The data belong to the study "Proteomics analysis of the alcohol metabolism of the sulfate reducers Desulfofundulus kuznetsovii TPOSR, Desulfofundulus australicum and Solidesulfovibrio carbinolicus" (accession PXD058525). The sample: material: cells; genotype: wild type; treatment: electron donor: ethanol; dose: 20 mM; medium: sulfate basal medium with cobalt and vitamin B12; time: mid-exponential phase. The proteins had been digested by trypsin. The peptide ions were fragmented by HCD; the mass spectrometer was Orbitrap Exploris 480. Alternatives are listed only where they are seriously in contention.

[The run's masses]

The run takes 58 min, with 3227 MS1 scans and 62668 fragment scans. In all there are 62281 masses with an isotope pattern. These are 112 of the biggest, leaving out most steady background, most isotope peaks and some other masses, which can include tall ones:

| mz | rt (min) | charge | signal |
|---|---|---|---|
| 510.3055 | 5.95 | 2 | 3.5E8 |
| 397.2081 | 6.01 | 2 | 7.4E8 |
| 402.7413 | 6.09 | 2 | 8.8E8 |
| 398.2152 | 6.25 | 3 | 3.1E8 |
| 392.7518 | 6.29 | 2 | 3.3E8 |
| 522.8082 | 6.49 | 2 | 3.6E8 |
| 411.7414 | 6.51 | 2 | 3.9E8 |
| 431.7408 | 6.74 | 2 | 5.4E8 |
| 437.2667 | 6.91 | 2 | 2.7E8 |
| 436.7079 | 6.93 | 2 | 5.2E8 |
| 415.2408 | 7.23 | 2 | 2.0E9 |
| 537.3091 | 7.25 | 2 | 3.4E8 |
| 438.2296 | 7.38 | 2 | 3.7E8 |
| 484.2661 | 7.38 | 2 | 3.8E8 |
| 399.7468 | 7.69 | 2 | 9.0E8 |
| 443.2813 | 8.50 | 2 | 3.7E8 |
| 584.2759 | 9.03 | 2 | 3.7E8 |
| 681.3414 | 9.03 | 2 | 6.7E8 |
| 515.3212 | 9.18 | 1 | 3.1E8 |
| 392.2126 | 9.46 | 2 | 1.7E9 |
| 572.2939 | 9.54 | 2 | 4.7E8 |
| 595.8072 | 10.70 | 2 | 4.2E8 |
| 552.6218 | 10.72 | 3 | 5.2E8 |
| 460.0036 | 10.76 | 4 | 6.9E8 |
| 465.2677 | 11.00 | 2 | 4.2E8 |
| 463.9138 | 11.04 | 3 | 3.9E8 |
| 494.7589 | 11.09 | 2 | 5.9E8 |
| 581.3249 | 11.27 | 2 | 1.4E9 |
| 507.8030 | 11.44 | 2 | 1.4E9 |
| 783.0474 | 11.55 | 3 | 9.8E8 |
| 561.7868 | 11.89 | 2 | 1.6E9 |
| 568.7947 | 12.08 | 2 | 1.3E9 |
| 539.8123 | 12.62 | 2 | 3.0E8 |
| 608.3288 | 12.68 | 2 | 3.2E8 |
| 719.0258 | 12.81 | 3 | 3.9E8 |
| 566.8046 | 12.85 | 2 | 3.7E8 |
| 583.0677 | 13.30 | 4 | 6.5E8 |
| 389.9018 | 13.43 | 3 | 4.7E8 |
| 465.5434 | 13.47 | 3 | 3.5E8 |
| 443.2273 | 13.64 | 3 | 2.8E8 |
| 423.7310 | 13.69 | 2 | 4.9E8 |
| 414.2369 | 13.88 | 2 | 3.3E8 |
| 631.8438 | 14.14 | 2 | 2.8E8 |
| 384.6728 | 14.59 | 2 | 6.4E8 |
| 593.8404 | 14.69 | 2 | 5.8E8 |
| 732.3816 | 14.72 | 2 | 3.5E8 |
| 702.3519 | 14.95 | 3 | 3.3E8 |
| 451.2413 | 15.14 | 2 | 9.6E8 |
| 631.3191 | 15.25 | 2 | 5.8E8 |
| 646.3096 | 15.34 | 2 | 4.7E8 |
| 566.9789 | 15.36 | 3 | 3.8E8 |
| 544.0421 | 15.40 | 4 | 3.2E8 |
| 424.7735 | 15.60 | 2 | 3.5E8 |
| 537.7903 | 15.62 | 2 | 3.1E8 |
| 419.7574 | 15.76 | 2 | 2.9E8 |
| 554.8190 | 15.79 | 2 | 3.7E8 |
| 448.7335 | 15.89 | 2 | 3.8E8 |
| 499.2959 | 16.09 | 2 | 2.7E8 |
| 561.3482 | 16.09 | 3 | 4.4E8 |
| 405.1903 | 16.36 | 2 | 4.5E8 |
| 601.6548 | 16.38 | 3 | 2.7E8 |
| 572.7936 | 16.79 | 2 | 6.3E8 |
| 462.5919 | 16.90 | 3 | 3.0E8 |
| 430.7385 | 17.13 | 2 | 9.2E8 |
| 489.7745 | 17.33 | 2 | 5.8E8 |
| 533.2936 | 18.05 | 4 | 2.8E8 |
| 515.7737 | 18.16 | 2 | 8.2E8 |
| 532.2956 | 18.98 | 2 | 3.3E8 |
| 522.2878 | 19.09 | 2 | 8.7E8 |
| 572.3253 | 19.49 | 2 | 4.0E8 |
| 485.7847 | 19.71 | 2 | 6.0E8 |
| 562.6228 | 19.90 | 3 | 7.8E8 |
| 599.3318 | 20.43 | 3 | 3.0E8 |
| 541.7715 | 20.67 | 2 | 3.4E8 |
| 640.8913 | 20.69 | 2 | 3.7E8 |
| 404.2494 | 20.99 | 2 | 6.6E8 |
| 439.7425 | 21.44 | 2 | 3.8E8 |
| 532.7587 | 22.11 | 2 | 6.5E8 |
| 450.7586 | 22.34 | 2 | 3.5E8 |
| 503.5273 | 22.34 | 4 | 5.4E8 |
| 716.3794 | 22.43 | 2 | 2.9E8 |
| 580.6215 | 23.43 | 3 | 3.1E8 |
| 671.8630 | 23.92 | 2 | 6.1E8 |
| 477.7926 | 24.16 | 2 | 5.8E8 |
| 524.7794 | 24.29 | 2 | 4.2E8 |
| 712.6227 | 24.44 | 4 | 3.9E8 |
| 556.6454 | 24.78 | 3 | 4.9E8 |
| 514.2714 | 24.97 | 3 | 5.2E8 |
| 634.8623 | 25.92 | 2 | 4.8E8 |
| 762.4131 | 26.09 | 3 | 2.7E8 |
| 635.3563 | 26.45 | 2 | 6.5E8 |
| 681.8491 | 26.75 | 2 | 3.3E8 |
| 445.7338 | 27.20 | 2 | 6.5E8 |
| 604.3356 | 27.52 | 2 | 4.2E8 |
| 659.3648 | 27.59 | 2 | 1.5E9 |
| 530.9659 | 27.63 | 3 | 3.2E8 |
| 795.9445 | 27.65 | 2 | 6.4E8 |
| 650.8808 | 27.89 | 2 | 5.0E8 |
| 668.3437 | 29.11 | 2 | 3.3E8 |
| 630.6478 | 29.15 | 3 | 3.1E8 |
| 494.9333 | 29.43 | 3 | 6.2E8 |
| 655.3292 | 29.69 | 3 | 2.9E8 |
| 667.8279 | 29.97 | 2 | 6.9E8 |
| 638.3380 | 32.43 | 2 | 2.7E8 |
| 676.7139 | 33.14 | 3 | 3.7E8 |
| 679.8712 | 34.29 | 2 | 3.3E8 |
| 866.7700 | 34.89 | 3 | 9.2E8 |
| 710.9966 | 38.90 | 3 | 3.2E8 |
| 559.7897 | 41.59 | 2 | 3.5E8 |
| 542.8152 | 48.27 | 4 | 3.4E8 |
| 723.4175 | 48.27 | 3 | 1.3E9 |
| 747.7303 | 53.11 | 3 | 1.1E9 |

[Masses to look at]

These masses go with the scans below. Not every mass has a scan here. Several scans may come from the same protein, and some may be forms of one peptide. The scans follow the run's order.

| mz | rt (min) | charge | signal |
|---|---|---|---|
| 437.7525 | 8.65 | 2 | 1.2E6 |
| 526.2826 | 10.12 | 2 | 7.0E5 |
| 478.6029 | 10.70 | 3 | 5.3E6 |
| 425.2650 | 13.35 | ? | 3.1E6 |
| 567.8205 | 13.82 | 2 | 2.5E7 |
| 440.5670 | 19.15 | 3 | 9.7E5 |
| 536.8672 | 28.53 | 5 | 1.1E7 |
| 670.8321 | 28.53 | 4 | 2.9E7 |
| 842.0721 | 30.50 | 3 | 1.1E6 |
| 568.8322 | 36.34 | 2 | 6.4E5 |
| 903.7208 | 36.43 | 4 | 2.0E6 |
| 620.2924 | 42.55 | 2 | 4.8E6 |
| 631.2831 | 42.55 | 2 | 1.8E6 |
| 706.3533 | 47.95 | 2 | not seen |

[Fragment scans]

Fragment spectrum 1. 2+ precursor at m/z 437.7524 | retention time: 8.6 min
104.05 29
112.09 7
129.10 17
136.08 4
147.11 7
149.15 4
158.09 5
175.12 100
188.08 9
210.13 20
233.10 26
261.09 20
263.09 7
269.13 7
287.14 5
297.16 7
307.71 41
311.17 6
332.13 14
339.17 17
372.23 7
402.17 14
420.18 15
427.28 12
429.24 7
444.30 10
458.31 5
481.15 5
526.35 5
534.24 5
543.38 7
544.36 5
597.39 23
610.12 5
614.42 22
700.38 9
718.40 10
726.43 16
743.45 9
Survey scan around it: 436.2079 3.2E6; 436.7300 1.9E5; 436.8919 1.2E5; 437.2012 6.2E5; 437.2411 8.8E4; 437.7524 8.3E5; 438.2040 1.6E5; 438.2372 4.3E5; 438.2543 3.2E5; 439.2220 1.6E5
Possible peptides:
* MEAVIRR (prob. 0.85)
Protein: Phosphatase (C3Y92_17350, A0A4V0YR83, Solidesulfovibrio carbinolicus)
Ions assigned: 175.12 y1; 307.71 y5²⁺; 104.05 imm. M; 233.10 a2; 597.39 y5-NH3; 614.42 y5; 261.09 b2; 726.43 y6-NH3; 332.13 b3; 427.28 y3-NH3; 444.30 y3; 743.45 y6; 700.38 b6; 543.38 y4; 429.24 precursor-NH3²⁺; 372.23 y6²⁺; 112.09 imm. R-NH3; 158.09 y1-NH3; 526.35 y4-NH3

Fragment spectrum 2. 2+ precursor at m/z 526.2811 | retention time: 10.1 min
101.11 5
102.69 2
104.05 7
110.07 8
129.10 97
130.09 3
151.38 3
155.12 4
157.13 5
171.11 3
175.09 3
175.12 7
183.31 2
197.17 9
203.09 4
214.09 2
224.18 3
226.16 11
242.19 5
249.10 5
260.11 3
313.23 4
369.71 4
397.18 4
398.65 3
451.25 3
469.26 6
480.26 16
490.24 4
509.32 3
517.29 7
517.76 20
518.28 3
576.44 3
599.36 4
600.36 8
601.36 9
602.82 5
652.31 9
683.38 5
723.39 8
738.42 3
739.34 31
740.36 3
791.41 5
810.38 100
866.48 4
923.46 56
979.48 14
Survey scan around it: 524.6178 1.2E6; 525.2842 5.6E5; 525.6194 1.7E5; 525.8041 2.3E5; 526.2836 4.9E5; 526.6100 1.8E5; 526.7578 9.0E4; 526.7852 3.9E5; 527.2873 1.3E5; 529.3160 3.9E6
Possible peptides:
* KLASGDFSAR (prob. 0.99)
Protein: Phosphatase (C3Y92_17350, A0A4V0YR83, Solidesulfovibrio carbinolicus)
Ions assigned: 810.38 y8; 923.46 y9; 739.34 y7; 517.76 precursor-NH3²⁺; 480.26 y4; 652.31 y6; 517.29 precursor-H2O²⁺; 175.12 y1; 242.19 b2; 101.11 a1; 313.23 b3; 397.18 y8-NH3²⁺; 224.18 b2-H2O

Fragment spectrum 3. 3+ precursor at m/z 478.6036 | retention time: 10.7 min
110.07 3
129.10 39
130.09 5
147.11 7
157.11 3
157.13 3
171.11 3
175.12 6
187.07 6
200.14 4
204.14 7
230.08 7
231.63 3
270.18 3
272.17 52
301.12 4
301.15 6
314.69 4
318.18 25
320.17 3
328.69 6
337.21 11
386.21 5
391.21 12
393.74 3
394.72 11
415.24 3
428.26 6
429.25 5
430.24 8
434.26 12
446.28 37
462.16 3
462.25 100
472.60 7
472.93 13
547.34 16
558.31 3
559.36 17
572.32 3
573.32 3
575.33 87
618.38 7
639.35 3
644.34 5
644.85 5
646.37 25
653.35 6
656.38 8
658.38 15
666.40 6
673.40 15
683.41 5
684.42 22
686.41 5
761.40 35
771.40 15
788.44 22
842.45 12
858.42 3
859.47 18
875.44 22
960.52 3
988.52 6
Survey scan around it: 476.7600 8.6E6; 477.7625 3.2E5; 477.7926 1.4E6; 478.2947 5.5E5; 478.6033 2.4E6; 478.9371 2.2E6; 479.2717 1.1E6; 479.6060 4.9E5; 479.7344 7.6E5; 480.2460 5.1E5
Possible peptides:
* RYAALADNIKNGK (prob. 0.99)
Protein: Rubrerythrin (C3Y92_16245, A0A4P6HN74, Solidesulfovibrio carbinolicus)
Ions assigned: 462.25 b4; 575.33 b5; 129.10 y1-H2O; 446.28 y4; 761.40 b7; 646.37 b6; 318.18 y3; 875.44 b8; 788.44 y7; 859.47 y8; 559.36 y5; 547.34 a5; 673.40 y6; 771.40 y7-NH3; 472.93 precursor-NH3³⁺; 842.45 y8-NH3; 391.21 b3; 434.26 a4; 394.72 y7²⁺; 337.21 y6²⁺; 656.38 y6-NH3; 430.24 y8²⁺; 618.38 a6; 230.08 internal DN; 472.60 precursor-H2O³⁺; 147.11 y1; 204.14 y2; 301.15 y3-NH3; 988.52 b9; 187.07 internal AD; 428.26 y4-H2O; 328.69 y6-NH3²⁺; 130.09 y1-NH3; 644.85 b12²⁺ isotope; 386.21 y7-NH3²⁺; 429.25 y4-NH3; 644.34 b12²⁺; 301.12 internal ADN; 639.35 y12²⁺; 858.42 b8-NH3; 320.17 b2; 558.31 b5-NH3; 231.63 b4²⁺

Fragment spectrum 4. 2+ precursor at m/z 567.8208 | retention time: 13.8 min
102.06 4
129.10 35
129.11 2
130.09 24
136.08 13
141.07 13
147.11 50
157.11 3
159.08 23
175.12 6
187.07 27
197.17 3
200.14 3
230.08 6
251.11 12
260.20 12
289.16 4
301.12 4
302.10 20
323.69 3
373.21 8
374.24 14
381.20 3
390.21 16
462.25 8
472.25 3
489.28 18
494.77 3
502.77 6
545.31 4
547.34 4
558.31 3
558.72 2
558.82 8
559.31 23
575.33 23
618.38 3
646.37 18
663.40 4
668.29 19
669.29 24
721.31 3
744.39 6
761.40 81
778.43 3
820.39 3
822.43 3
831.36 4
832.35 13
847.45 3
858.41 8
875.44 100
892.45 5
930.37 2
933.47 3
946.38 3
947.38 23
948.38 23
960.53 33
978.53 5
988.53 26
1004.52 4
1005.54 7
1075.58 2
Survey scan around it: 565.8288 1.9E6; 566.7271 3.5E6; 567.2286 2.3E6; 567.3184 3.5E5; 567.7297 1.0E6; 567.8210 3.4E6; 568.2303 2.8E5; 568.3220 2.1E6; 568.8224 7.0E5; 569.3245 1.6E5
Compared with scan 3, this peptide measures about 299.16 Da lighter. Recurring here: scan 3's b4, b5, b6, b7, b8, b9 and y1. Shifted by that mass, divided by the ion's charge: that scan's b12²⁺ to 494.77 (b9²⁺ here), y5 to 260.20 (y2 here), y6 to 374.24 (y3 here).
Possible peptides:
* RYAALADNIK (prob. 0.99)
Protein: Rubrerythrin (C3Y92_16245, A0A4P6HN74, Solidesulfovibrio carbinolicus)
Ions assigned: 875.44 b8; 761.40 b7; 147.11 y1; 129.10 y1-H2O; 960.53 a9; 187.07 internal AD; 988.53 b9; 130.09 y1-NH3; 159.08 internal AD-CO; 559.31 precursor-NH3²⁺; 575.33 b5; 646.37 b6; 374.24 y3; 136.08 imm. Y; 260.20 y2; 462.25 b4; 558.82 precursor-H2O²⁺; 858.41 b8-NH3; 230.08 internal DN; 978.53 y9; 547.34 a5; 301.12 internal ADN; 558.31 b5-NH3; 381.20 b7²⁺; 323.69 b6²⁺; 494.77 b9²⁺; 847.45 a8; 472.25 y4-NH3; 618.38 a6; 129.11 a1

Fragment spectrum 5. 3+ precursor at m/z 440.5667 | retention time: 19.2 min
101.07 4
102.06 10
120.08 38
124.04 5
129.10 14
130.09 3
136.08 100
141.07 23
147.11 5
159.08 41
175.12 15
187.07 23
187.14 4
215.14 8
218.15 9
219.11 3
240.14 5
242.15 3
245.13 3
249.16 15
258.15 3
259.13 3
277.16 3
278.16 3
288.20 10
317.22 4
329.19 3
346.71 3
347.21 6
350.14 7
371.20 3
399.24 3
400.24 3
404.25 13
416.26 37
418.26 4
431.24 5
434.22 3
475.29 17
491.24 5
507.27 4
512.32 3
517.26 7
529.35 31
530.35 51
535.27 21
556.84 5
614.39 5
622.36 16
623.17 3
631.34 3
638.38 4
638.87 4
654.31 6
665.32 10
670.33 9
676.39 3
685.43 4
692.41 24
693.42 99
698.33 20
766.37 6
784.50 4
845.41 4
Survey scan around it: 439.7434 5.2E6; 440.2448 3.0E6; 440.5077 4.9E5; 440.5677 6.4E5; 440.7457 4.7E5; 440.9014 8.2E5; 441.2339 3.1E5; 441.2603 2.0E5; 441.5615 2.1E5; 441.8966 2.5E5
Possible peptides:
* NRYTYFASVAK (prob. 0.99)
Protein: Rubrerythrin (C3Y92_16245, A0A4P6HN74, Solidesulfovibrio carbinolicus)
Ions assigned: 136.08 imm. Y; 120.08 imm. F; 535.27 b4; 698.33 b5; 475.29 y5; 622.36 y6; 129.10 y1-H2O; 404.25 y4; 218.15 y2; 670.33 a5; 517.26 b4-H2O; 147.11 y1; 240.14 internal ASV-H2O; 317.22 y3; 507.27 a4; 845.41 b6; 434.22 b3; 130.09 y1-NH3; 258.15 internal ASV; 329.19 internal ASVA; 259.13 b4-H2O²⁺
Another precursor seems to contribute: LEQIYAEKVAPELKK (4+), giving 371.20 b3; 614.39 y5; 685.43 y6; 784.50 y7

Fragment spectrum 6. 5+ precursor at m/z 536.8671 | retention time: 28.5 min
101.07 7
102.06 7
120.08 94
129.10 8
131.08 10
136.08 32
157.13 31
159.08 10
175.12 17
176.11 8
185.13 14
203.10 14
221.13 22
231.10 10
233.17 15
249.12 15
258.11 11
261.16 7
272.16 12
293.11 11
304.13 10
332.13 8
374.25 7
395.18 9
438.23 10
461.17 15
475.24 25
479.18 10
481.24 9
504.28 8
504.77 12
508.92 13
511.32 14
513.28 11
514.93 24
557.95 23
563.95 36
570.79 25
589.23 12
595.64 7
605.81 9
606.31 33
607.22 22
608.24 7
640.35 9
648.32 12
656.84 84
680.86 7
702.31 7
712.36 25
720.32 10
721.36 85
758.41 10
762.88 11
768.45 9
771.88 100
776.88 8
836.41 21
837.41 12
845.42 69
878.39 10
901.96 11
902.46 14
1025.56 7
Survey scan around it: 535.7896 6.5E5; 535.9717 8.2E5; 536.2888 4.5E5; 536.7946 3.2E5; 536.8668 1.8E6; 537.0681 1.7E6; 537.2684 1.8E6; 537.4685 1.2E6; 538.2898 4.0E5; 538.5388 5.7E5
Possible peptides:
* EGYEQISAIFTETADQEKEHAKR (prob. 0.99)
Protein: Rubrerythrin (C3Y92_16245, A0A4P6HN74, Solidesulfovibrio carbinolicus)
Ions assigned: 771.88 y13²⁺; 120.08 imm. F; 721.36 y12²⁺; 656.84 y11²⁺; 845.42 y14²⁺; 563.95 y14³⁺; 606.31 y10²⁺; 136.08 imm. Y; 157.13 internal AI-CO; 712.36 y12-H2O²⁺; 570.79 y9²⁺; 514.93 y13³⁺; 221.13 internal FT-CO; 836.41 y14-H2O²⁺; 175.12 y1; 233.17 internal IF-CO; 461.17 b4-H2O; 249.12 internal FT; 511.32 y4; 203.10 internal TE-CO; 185.13 internal AI; 902.46 y15²⁺ isotope; 648.32 y11-NH3²⁺; 589.23 b5-H2O; 272.16 internal ISA; 504.77 y8-NH3²⁺; 293.11 internal YE; 513.28 y8²⁺; 901.96 y15²⁺; 258.11 internal EQ; 762.88 y13-H2O²⁺; 159.08 a2; 231.10 internal TE; 878.39 b8; 479.18 b4; 438.23 y11³⁺; 720.32 b6; 640.35 y5; 768.45 y6; 481.24 y12³⁺; 504.28 y8-H2O²⁺; 332.13 b3-H2O; 102.06 a1; 1025.56 y8; 702.31 b6-H2O; 374.25 y3; 101.07 imm. Q; 261.16 internal IF

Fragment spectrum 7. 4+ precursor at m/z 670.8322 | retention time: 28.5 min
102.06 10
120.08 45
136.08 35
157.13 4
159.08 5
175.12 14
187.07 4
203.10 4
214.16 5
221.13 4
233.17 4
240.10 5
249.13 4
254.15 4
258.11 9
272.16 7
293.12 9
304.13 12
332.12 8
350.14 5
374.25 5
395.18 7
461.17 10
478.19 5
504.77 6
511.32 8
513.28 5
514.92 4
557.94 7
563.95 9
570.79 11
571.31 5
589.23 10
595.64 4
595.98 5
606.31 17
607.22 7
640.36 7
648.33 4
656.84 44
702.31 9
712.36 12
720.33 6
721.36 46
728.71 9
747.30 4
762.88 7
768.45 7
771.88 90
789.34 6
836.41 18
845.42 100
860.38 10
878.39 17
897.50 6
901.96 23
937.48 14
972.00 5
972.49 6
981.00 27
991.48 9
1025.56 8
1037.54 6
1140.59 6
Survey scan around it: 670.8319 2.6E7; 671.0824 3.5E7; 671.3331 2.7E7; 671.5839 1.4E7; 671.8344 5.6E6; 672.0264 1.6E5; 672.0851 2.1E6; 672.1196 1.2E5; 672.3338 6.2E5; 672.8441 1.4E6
The same neutral mass as scan 6, at another charge and at about the same time. Recurring here: scan 6's y10²⁺, y11²⁺, y12²⁺, y13²⁺, y13³⁺, y14²⁺, y14³⁺ and y15²⁺.
Possible peptides:
* EGYEQISAIFTETADQEKEHAKR (prob. 0.99)
Protein: Rubrerythrin (C3Y92_16245, A0A4P6HN74, Solidesulfovibrio carbinolicus)
Ions assigned: 845.42 y14²⁺; 771.88 y13²⁺; 721.36 y12²⁺; 120.08 imm. F; 656.84 y11²⁺; 136.08 imm. Y; 981.00 y17²⁺; 901.96 y15²⁺; 836.41 y14-H2O²⁺; 606.31 y10²⁺; 878.39 b8; 937.48 y16²⁺; 175.12 y1; 712.36 y12-H2O²⁺; 570.79 y9²⁺; 461.17 b4-H2O; 860.38 b8-H2O; 589.23 b5-H2O; 102.06 a1; 293.12 internal YE; 991.48 b9; 258.11 internal EQ; 702.31 b6-H2O; 563.95 y14³⁺; 332.12 b3-H2O; 1025.56 y8; 762.88 y13-H2O²⁺; 272.16 internal ISA; 768.45 y6; 640.36 y5; 972.49 y17-NH3²⁺; 1037.54 y18²⁺; 1140.59 y9; 789.34 b7-H2O; 897.50 y7; 720.33 b6; 504.77 y8-NH3²⁺; 513.28 y8²⁺; 972.00 y17-H2O²⁺; 240.10 internal EQ-H2O; 374.25 y3; 350.14 b3; 478.19 internal GYEQ; 159.08 a2; 221.13 internal FT-CO; 648.33 y11-NH3²⁺; 514.92 y13³⁺; 254.15 internal ISA-H2O; 187.07 b2; 249.13 internal FT

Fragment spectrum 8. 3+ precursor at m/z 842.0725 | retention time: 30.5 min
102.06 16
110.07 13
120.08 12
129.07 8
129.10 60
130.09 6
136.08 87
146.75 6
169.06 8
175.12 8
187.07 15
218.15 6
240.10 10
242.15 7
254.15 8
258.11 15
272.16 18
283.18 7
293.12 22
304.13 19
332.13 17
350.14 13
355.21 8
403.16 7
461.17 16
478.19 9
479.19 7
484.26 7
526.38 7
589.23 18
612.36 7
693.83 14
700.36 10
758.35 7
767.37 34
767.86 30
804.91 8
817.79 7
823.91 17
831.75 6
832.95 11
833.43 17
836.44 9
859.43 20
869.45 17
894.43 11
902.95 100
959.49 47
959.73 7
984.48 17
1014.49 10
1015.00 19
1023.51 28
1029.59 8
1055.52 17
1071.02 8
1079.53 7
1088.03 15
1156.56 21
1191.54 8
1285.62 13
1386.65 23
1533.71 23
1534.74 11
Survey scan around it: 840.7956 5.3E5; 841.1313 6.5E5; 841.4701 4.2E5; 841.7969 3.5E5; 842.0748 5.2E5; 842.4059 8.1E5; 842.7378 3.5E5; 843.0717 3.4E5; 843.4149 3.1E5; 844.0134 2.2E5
Against scan 6, this peptide measures about 156.10 Da lighter. Recurring here: scan 6's b4. Moved by the same mass: that scan's y3 to 218.15 (y2 here), y4 to 355.21 (y3 here), y5 to 484.26 (y4 here), y6 to 612.36 (y5 here), y8 to 869.45 (y7 here).
Possible peptides:
* EGYEQISAIFTETADQEKEHAK (prob. 0.99)
Protein: Rubrerythrin (C3Y92_16245, A0A4P6HN74, Solidesulfovibrio carbinolicus)
Ions assigned: 902.95 y16²⁺; 136.08 imm. Y; 129.10 y1-H2O; 959.49 y17²⁺; 767.37 y13²⁺; 1023.51 y18²⁺; 1386.65 y12; 1533.71 y13; 293.12 internal YE; 1156.56 y10; 859.43 y15²⁺; 1015.00 y18-NH3²⁺; 589.23 b5-H2O; 272.16 internal ISA; 823.91 y14²⁺; 1055.52 y9; 869.45 y7; 984.48 y8; 332.13 b3-H2O; 461.17 b4-H2O; 102.06 a1; 1088.03 y19²⁺; 258.11 internal EQ; 187.07 b2; 693.83 y12²⁺; 110.07 imm. H; 350.14 b3; 1285.62 y11; 120.08 imm. F; 894.43 y16-NH3²⁺; 1014.49 y18-H2O²⁺; 240.10 internal EQ-H2O; 478.19 internal GYEQ; 169.06 b2-H2O; 355.21 y3; 254.15 internal ISA-H2O; 479.19 b4; 612.36 y5; 1079.53 y19-NH3²⁺; 758.35 y13-H2O²⁺; 484.26 y4; 242.15 internal QI; 130.09 y1-NH3; 218.15 y2

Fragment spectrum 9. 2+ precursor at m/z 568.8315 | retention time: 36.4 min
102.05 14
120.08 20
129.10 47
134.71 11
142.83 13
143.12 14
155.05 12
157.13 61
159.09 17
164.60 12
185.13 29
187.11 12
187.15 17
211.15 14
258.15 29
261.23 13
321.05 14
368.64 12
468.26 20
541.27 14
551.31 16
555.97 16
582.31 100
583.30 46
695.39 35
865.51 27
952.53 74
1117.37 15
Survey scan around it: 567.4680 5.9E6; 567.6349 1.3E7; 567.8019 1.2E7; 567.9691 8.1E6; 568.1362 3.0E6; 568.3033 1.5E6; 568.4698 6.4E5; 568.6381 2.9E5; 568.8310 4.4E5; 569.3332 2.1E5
Possible peptides:
* ALSGLLPFYR (prob. 0.90)
Protein: Phosphatase (C3Y92_17350, A0A4V0YR83, Solidesulfovibrio carbinolicus)
Ions assigned: 582.31 y4; 952.53 y8; 157.13 a2; 695.39 y5; 185.13 b2; 120.08 imm. F

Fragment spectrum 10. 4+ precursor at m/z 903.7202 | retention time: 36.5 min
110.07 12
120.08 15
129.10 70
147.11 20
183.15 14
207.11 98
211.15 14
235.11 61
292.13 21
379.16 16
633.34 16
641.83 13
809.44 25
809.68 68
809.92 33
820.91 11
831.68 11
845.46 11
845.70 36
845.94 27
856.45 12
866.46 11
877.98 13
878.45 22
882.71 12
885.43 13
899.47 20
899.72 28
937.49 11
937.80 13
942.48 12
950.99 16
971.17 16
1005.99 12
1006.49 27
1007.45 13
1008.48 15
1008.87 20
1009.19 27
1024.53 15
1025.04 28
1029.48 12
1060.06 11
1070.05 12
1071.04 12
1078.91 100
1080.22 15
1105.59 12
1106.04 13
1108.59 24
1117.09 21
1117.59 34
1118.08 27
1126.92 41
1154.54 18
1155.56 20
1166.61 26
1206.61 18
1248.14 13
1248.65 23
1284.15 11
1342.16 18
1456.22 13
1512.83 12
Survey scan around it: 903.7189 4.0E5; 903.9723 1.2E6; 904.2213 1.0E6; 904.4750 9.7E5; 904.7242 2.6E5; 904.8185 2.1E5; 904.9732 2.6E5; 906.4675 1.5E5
Possible peptides: no confident match

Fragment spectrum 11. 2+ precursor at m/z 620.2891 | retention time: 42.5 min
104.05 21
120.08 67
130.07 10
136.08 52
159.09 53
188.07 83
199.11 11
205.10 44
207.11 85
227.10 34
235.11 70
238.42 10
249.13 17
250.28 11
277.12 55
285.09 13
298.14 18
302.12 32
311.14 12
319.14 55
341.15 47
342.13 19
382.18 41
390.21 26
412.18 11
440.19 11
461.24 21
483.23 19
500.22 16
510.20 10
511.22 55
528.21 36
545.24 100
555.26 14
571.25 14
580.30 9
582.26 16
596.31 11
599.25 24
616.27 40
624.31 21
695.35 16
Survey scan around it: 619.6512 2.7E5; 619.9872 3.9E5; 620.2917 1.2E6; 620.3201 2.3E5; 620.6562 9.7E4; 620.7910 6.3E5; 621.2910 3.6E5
Possible peptides:
* AYFEIAPENW (prob. 0.99)
Protein: Rubrerythrin (C3Y92_16245, A0A4P6HN74, Solidesulfovibrio carbinolicus)
Ions assigned: 545.24 y4; 207.11 a2; 235.11 b2; 120.08 imm. F; 319.14 y2; 277.12 internal FE; 511.22 b4; 159.09 imm. W; 136.08 imm. Y; 341.15 internal PEN; 205.10 y1; 382.18 b3; 616.27 y5; 528.21 y4-NH3; 227.10 internal PE; 302.12 y2-NH3; 390.21 internal FEI; 599.25 y5-NH3; 461.24 internal FEIA; 483.23 a4; 298.14 internal APE; 249.13 internal FE-CO; 695.35 b6; 311.14 internal YF; 199.11 internal PE-CO

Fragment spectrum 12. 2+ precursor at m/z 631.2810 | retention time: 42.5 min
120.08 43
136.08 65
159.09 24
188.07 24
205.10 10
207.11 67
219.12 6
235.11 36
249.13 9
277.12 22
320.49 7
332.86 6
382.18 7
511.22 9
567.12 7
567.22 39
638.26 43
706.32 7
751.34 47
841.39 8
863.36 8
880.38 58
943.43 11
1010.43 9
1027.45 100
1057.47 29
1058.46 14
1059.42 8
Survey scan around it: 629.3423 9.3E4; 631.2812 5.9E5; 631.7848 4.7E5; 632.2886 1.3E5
Relative to scan 11, this peptide measures about 21.98 Da heavier. Shared peaks include that scan's b2, b3, b4 and y1. Moved by the same mass: that scan's y4 to 567.22, y5 to 638.26.
Possible peptides:
* AYFEIAPENW and a sodium ion in place of a proton (+21.982 Da), position not fixed by the fragments (prob. 0.90)
Protein: Rubrerythrin (C3Y92_16245, A0A4P6HN74, Solidesulfovibrio carbinolicus)
Ions assigned: 1027.45 y8; 207.11 a2; 136.08 imm. Y; 880.38 y7; 751.34 y6; 638.26 y5; 120.08 imm. F; 567.22 y4; 235.11 b2; 1057.47 b9; 159.09 imm. W; 277.12 internal FE; 943.43 b8; 205.10 y1; 249.13 internal FE-CO; 1010.43 y8-NH3; 511.22 b4; 863.36 y7-NH3; 382.18 b3

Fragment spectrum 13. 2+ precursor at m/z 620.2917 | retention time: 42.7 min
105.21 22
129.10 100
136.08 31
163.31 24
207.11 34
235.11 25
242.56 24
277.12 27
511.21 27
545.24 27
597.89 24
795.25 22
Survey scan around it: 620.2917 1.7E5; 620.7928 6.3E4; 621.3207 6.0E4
Same precursor as scan 11 and at about the same time. The peaks in common include that scan's b2, b4 and y4.
Possible peptides:
* AYFEIAPENW (prob. 0.90)
Protein: Rubrerythrin (C3Y92_16245, A0A4P6HN74, Solidesulfovibrio carbinolicus)
Ions assigned: 207.11 a2; 136.08 imm. Y; 545.24 y4; 511.21 b4; 235.11 b2

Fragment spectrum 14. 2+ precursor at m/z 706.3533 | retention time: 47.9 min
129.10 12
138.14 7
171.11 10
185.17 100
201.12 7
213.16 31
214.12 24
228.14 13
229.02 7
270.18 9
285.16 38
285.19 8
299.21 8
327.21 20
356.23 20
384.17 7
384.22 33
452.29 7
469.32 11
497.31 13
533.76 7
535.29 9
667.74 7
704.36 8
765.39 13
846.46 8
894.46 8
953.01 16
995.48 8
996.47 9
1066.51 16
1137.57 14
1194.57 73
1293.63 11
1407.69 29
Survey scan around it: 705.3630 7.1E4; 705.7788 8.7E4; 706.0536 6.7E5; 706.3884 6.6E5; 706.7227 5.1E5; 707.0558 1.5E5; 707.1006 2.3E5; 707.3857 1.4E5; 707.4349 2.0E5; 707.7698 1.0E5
Possible peptides: no reliable match
Several fragments fit a peptide of similar m/z: IVGGVAVINVGAATETEMKEK (3+), giving 213.16 b2; 327.21 b4; 497.31 b6; 535.29 y4; 995.48 y8; 1066.51 y9; 1194.57 y11; 1293.63 y12

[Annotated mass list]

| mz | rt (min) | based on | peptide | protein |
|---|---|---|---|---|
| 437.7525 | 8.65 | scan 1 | MEAVIRR | Phosphatase (A0A4V0YR83) |
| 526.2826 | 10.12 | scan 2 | KLASGDFSAR | Phosphatase (A0A4V0YR83) |
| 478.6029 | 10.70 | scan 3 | RYAALADNIKNGK | Rubrerythrin (A0A4P6HN74) |
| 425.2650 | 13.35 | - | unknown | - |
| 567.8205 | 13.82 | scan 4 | RYAALADNIK | Rubrerythrin (A0A4P6HN74) |
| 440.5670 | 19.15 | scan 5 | NRYTYFASVAK | Rubrerythrin (A0A4P6HN74) |
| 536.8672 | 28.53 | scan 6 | EGYEQISAIFTETADQEKEHAKR | Rubrerythrin (A0A4P6HN74) |
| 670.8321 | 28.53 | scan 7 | EGYEQISAIFTETADQEKEHAKR | Rubrerythrin (A0A4P6HN74) |
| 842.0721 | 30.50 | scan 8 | EGYEQISAIFTETADQEKEHAK | Rubrerythrin (A0A4P6HN74) |
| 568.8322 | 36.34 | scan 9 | ALSGLLPFYR | Phosphatase (A0A4V0YR83) |
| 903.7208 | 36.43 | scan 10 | unknown | - |
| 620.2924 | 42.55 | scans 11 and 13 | AYFEIAPENW | Rubrerythrin (A0A4P6HN74) |
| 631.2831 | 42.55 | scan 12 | AYFEIAPENW + a sodium ion in place of a proton (+21.982 Da) (site open) | Rubrerythrin (A0A4P6HN74) |
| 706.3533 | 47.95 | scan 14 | unknown | - |

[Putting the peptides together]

- Scans 1, 2 and 9: 3 peptides of Phosphatase (C3Y92_17350, A0A4V0YR83, Solidesulfovibrio carbinolicus). These scans cover residues 148-157, 418-427 and 657-663 of its 707 residues.
- Scans 3, 4, 5, 6, 7, 8, 11, 12 and 13: 6 peptides of Rubrerythrin (C3Y92_16245, A0A4P6HN74, Solidesulfovibrio carbinolicus). These scans cover residues 25-35, 37-59, 134-146 and 182-191 of its 191 residues.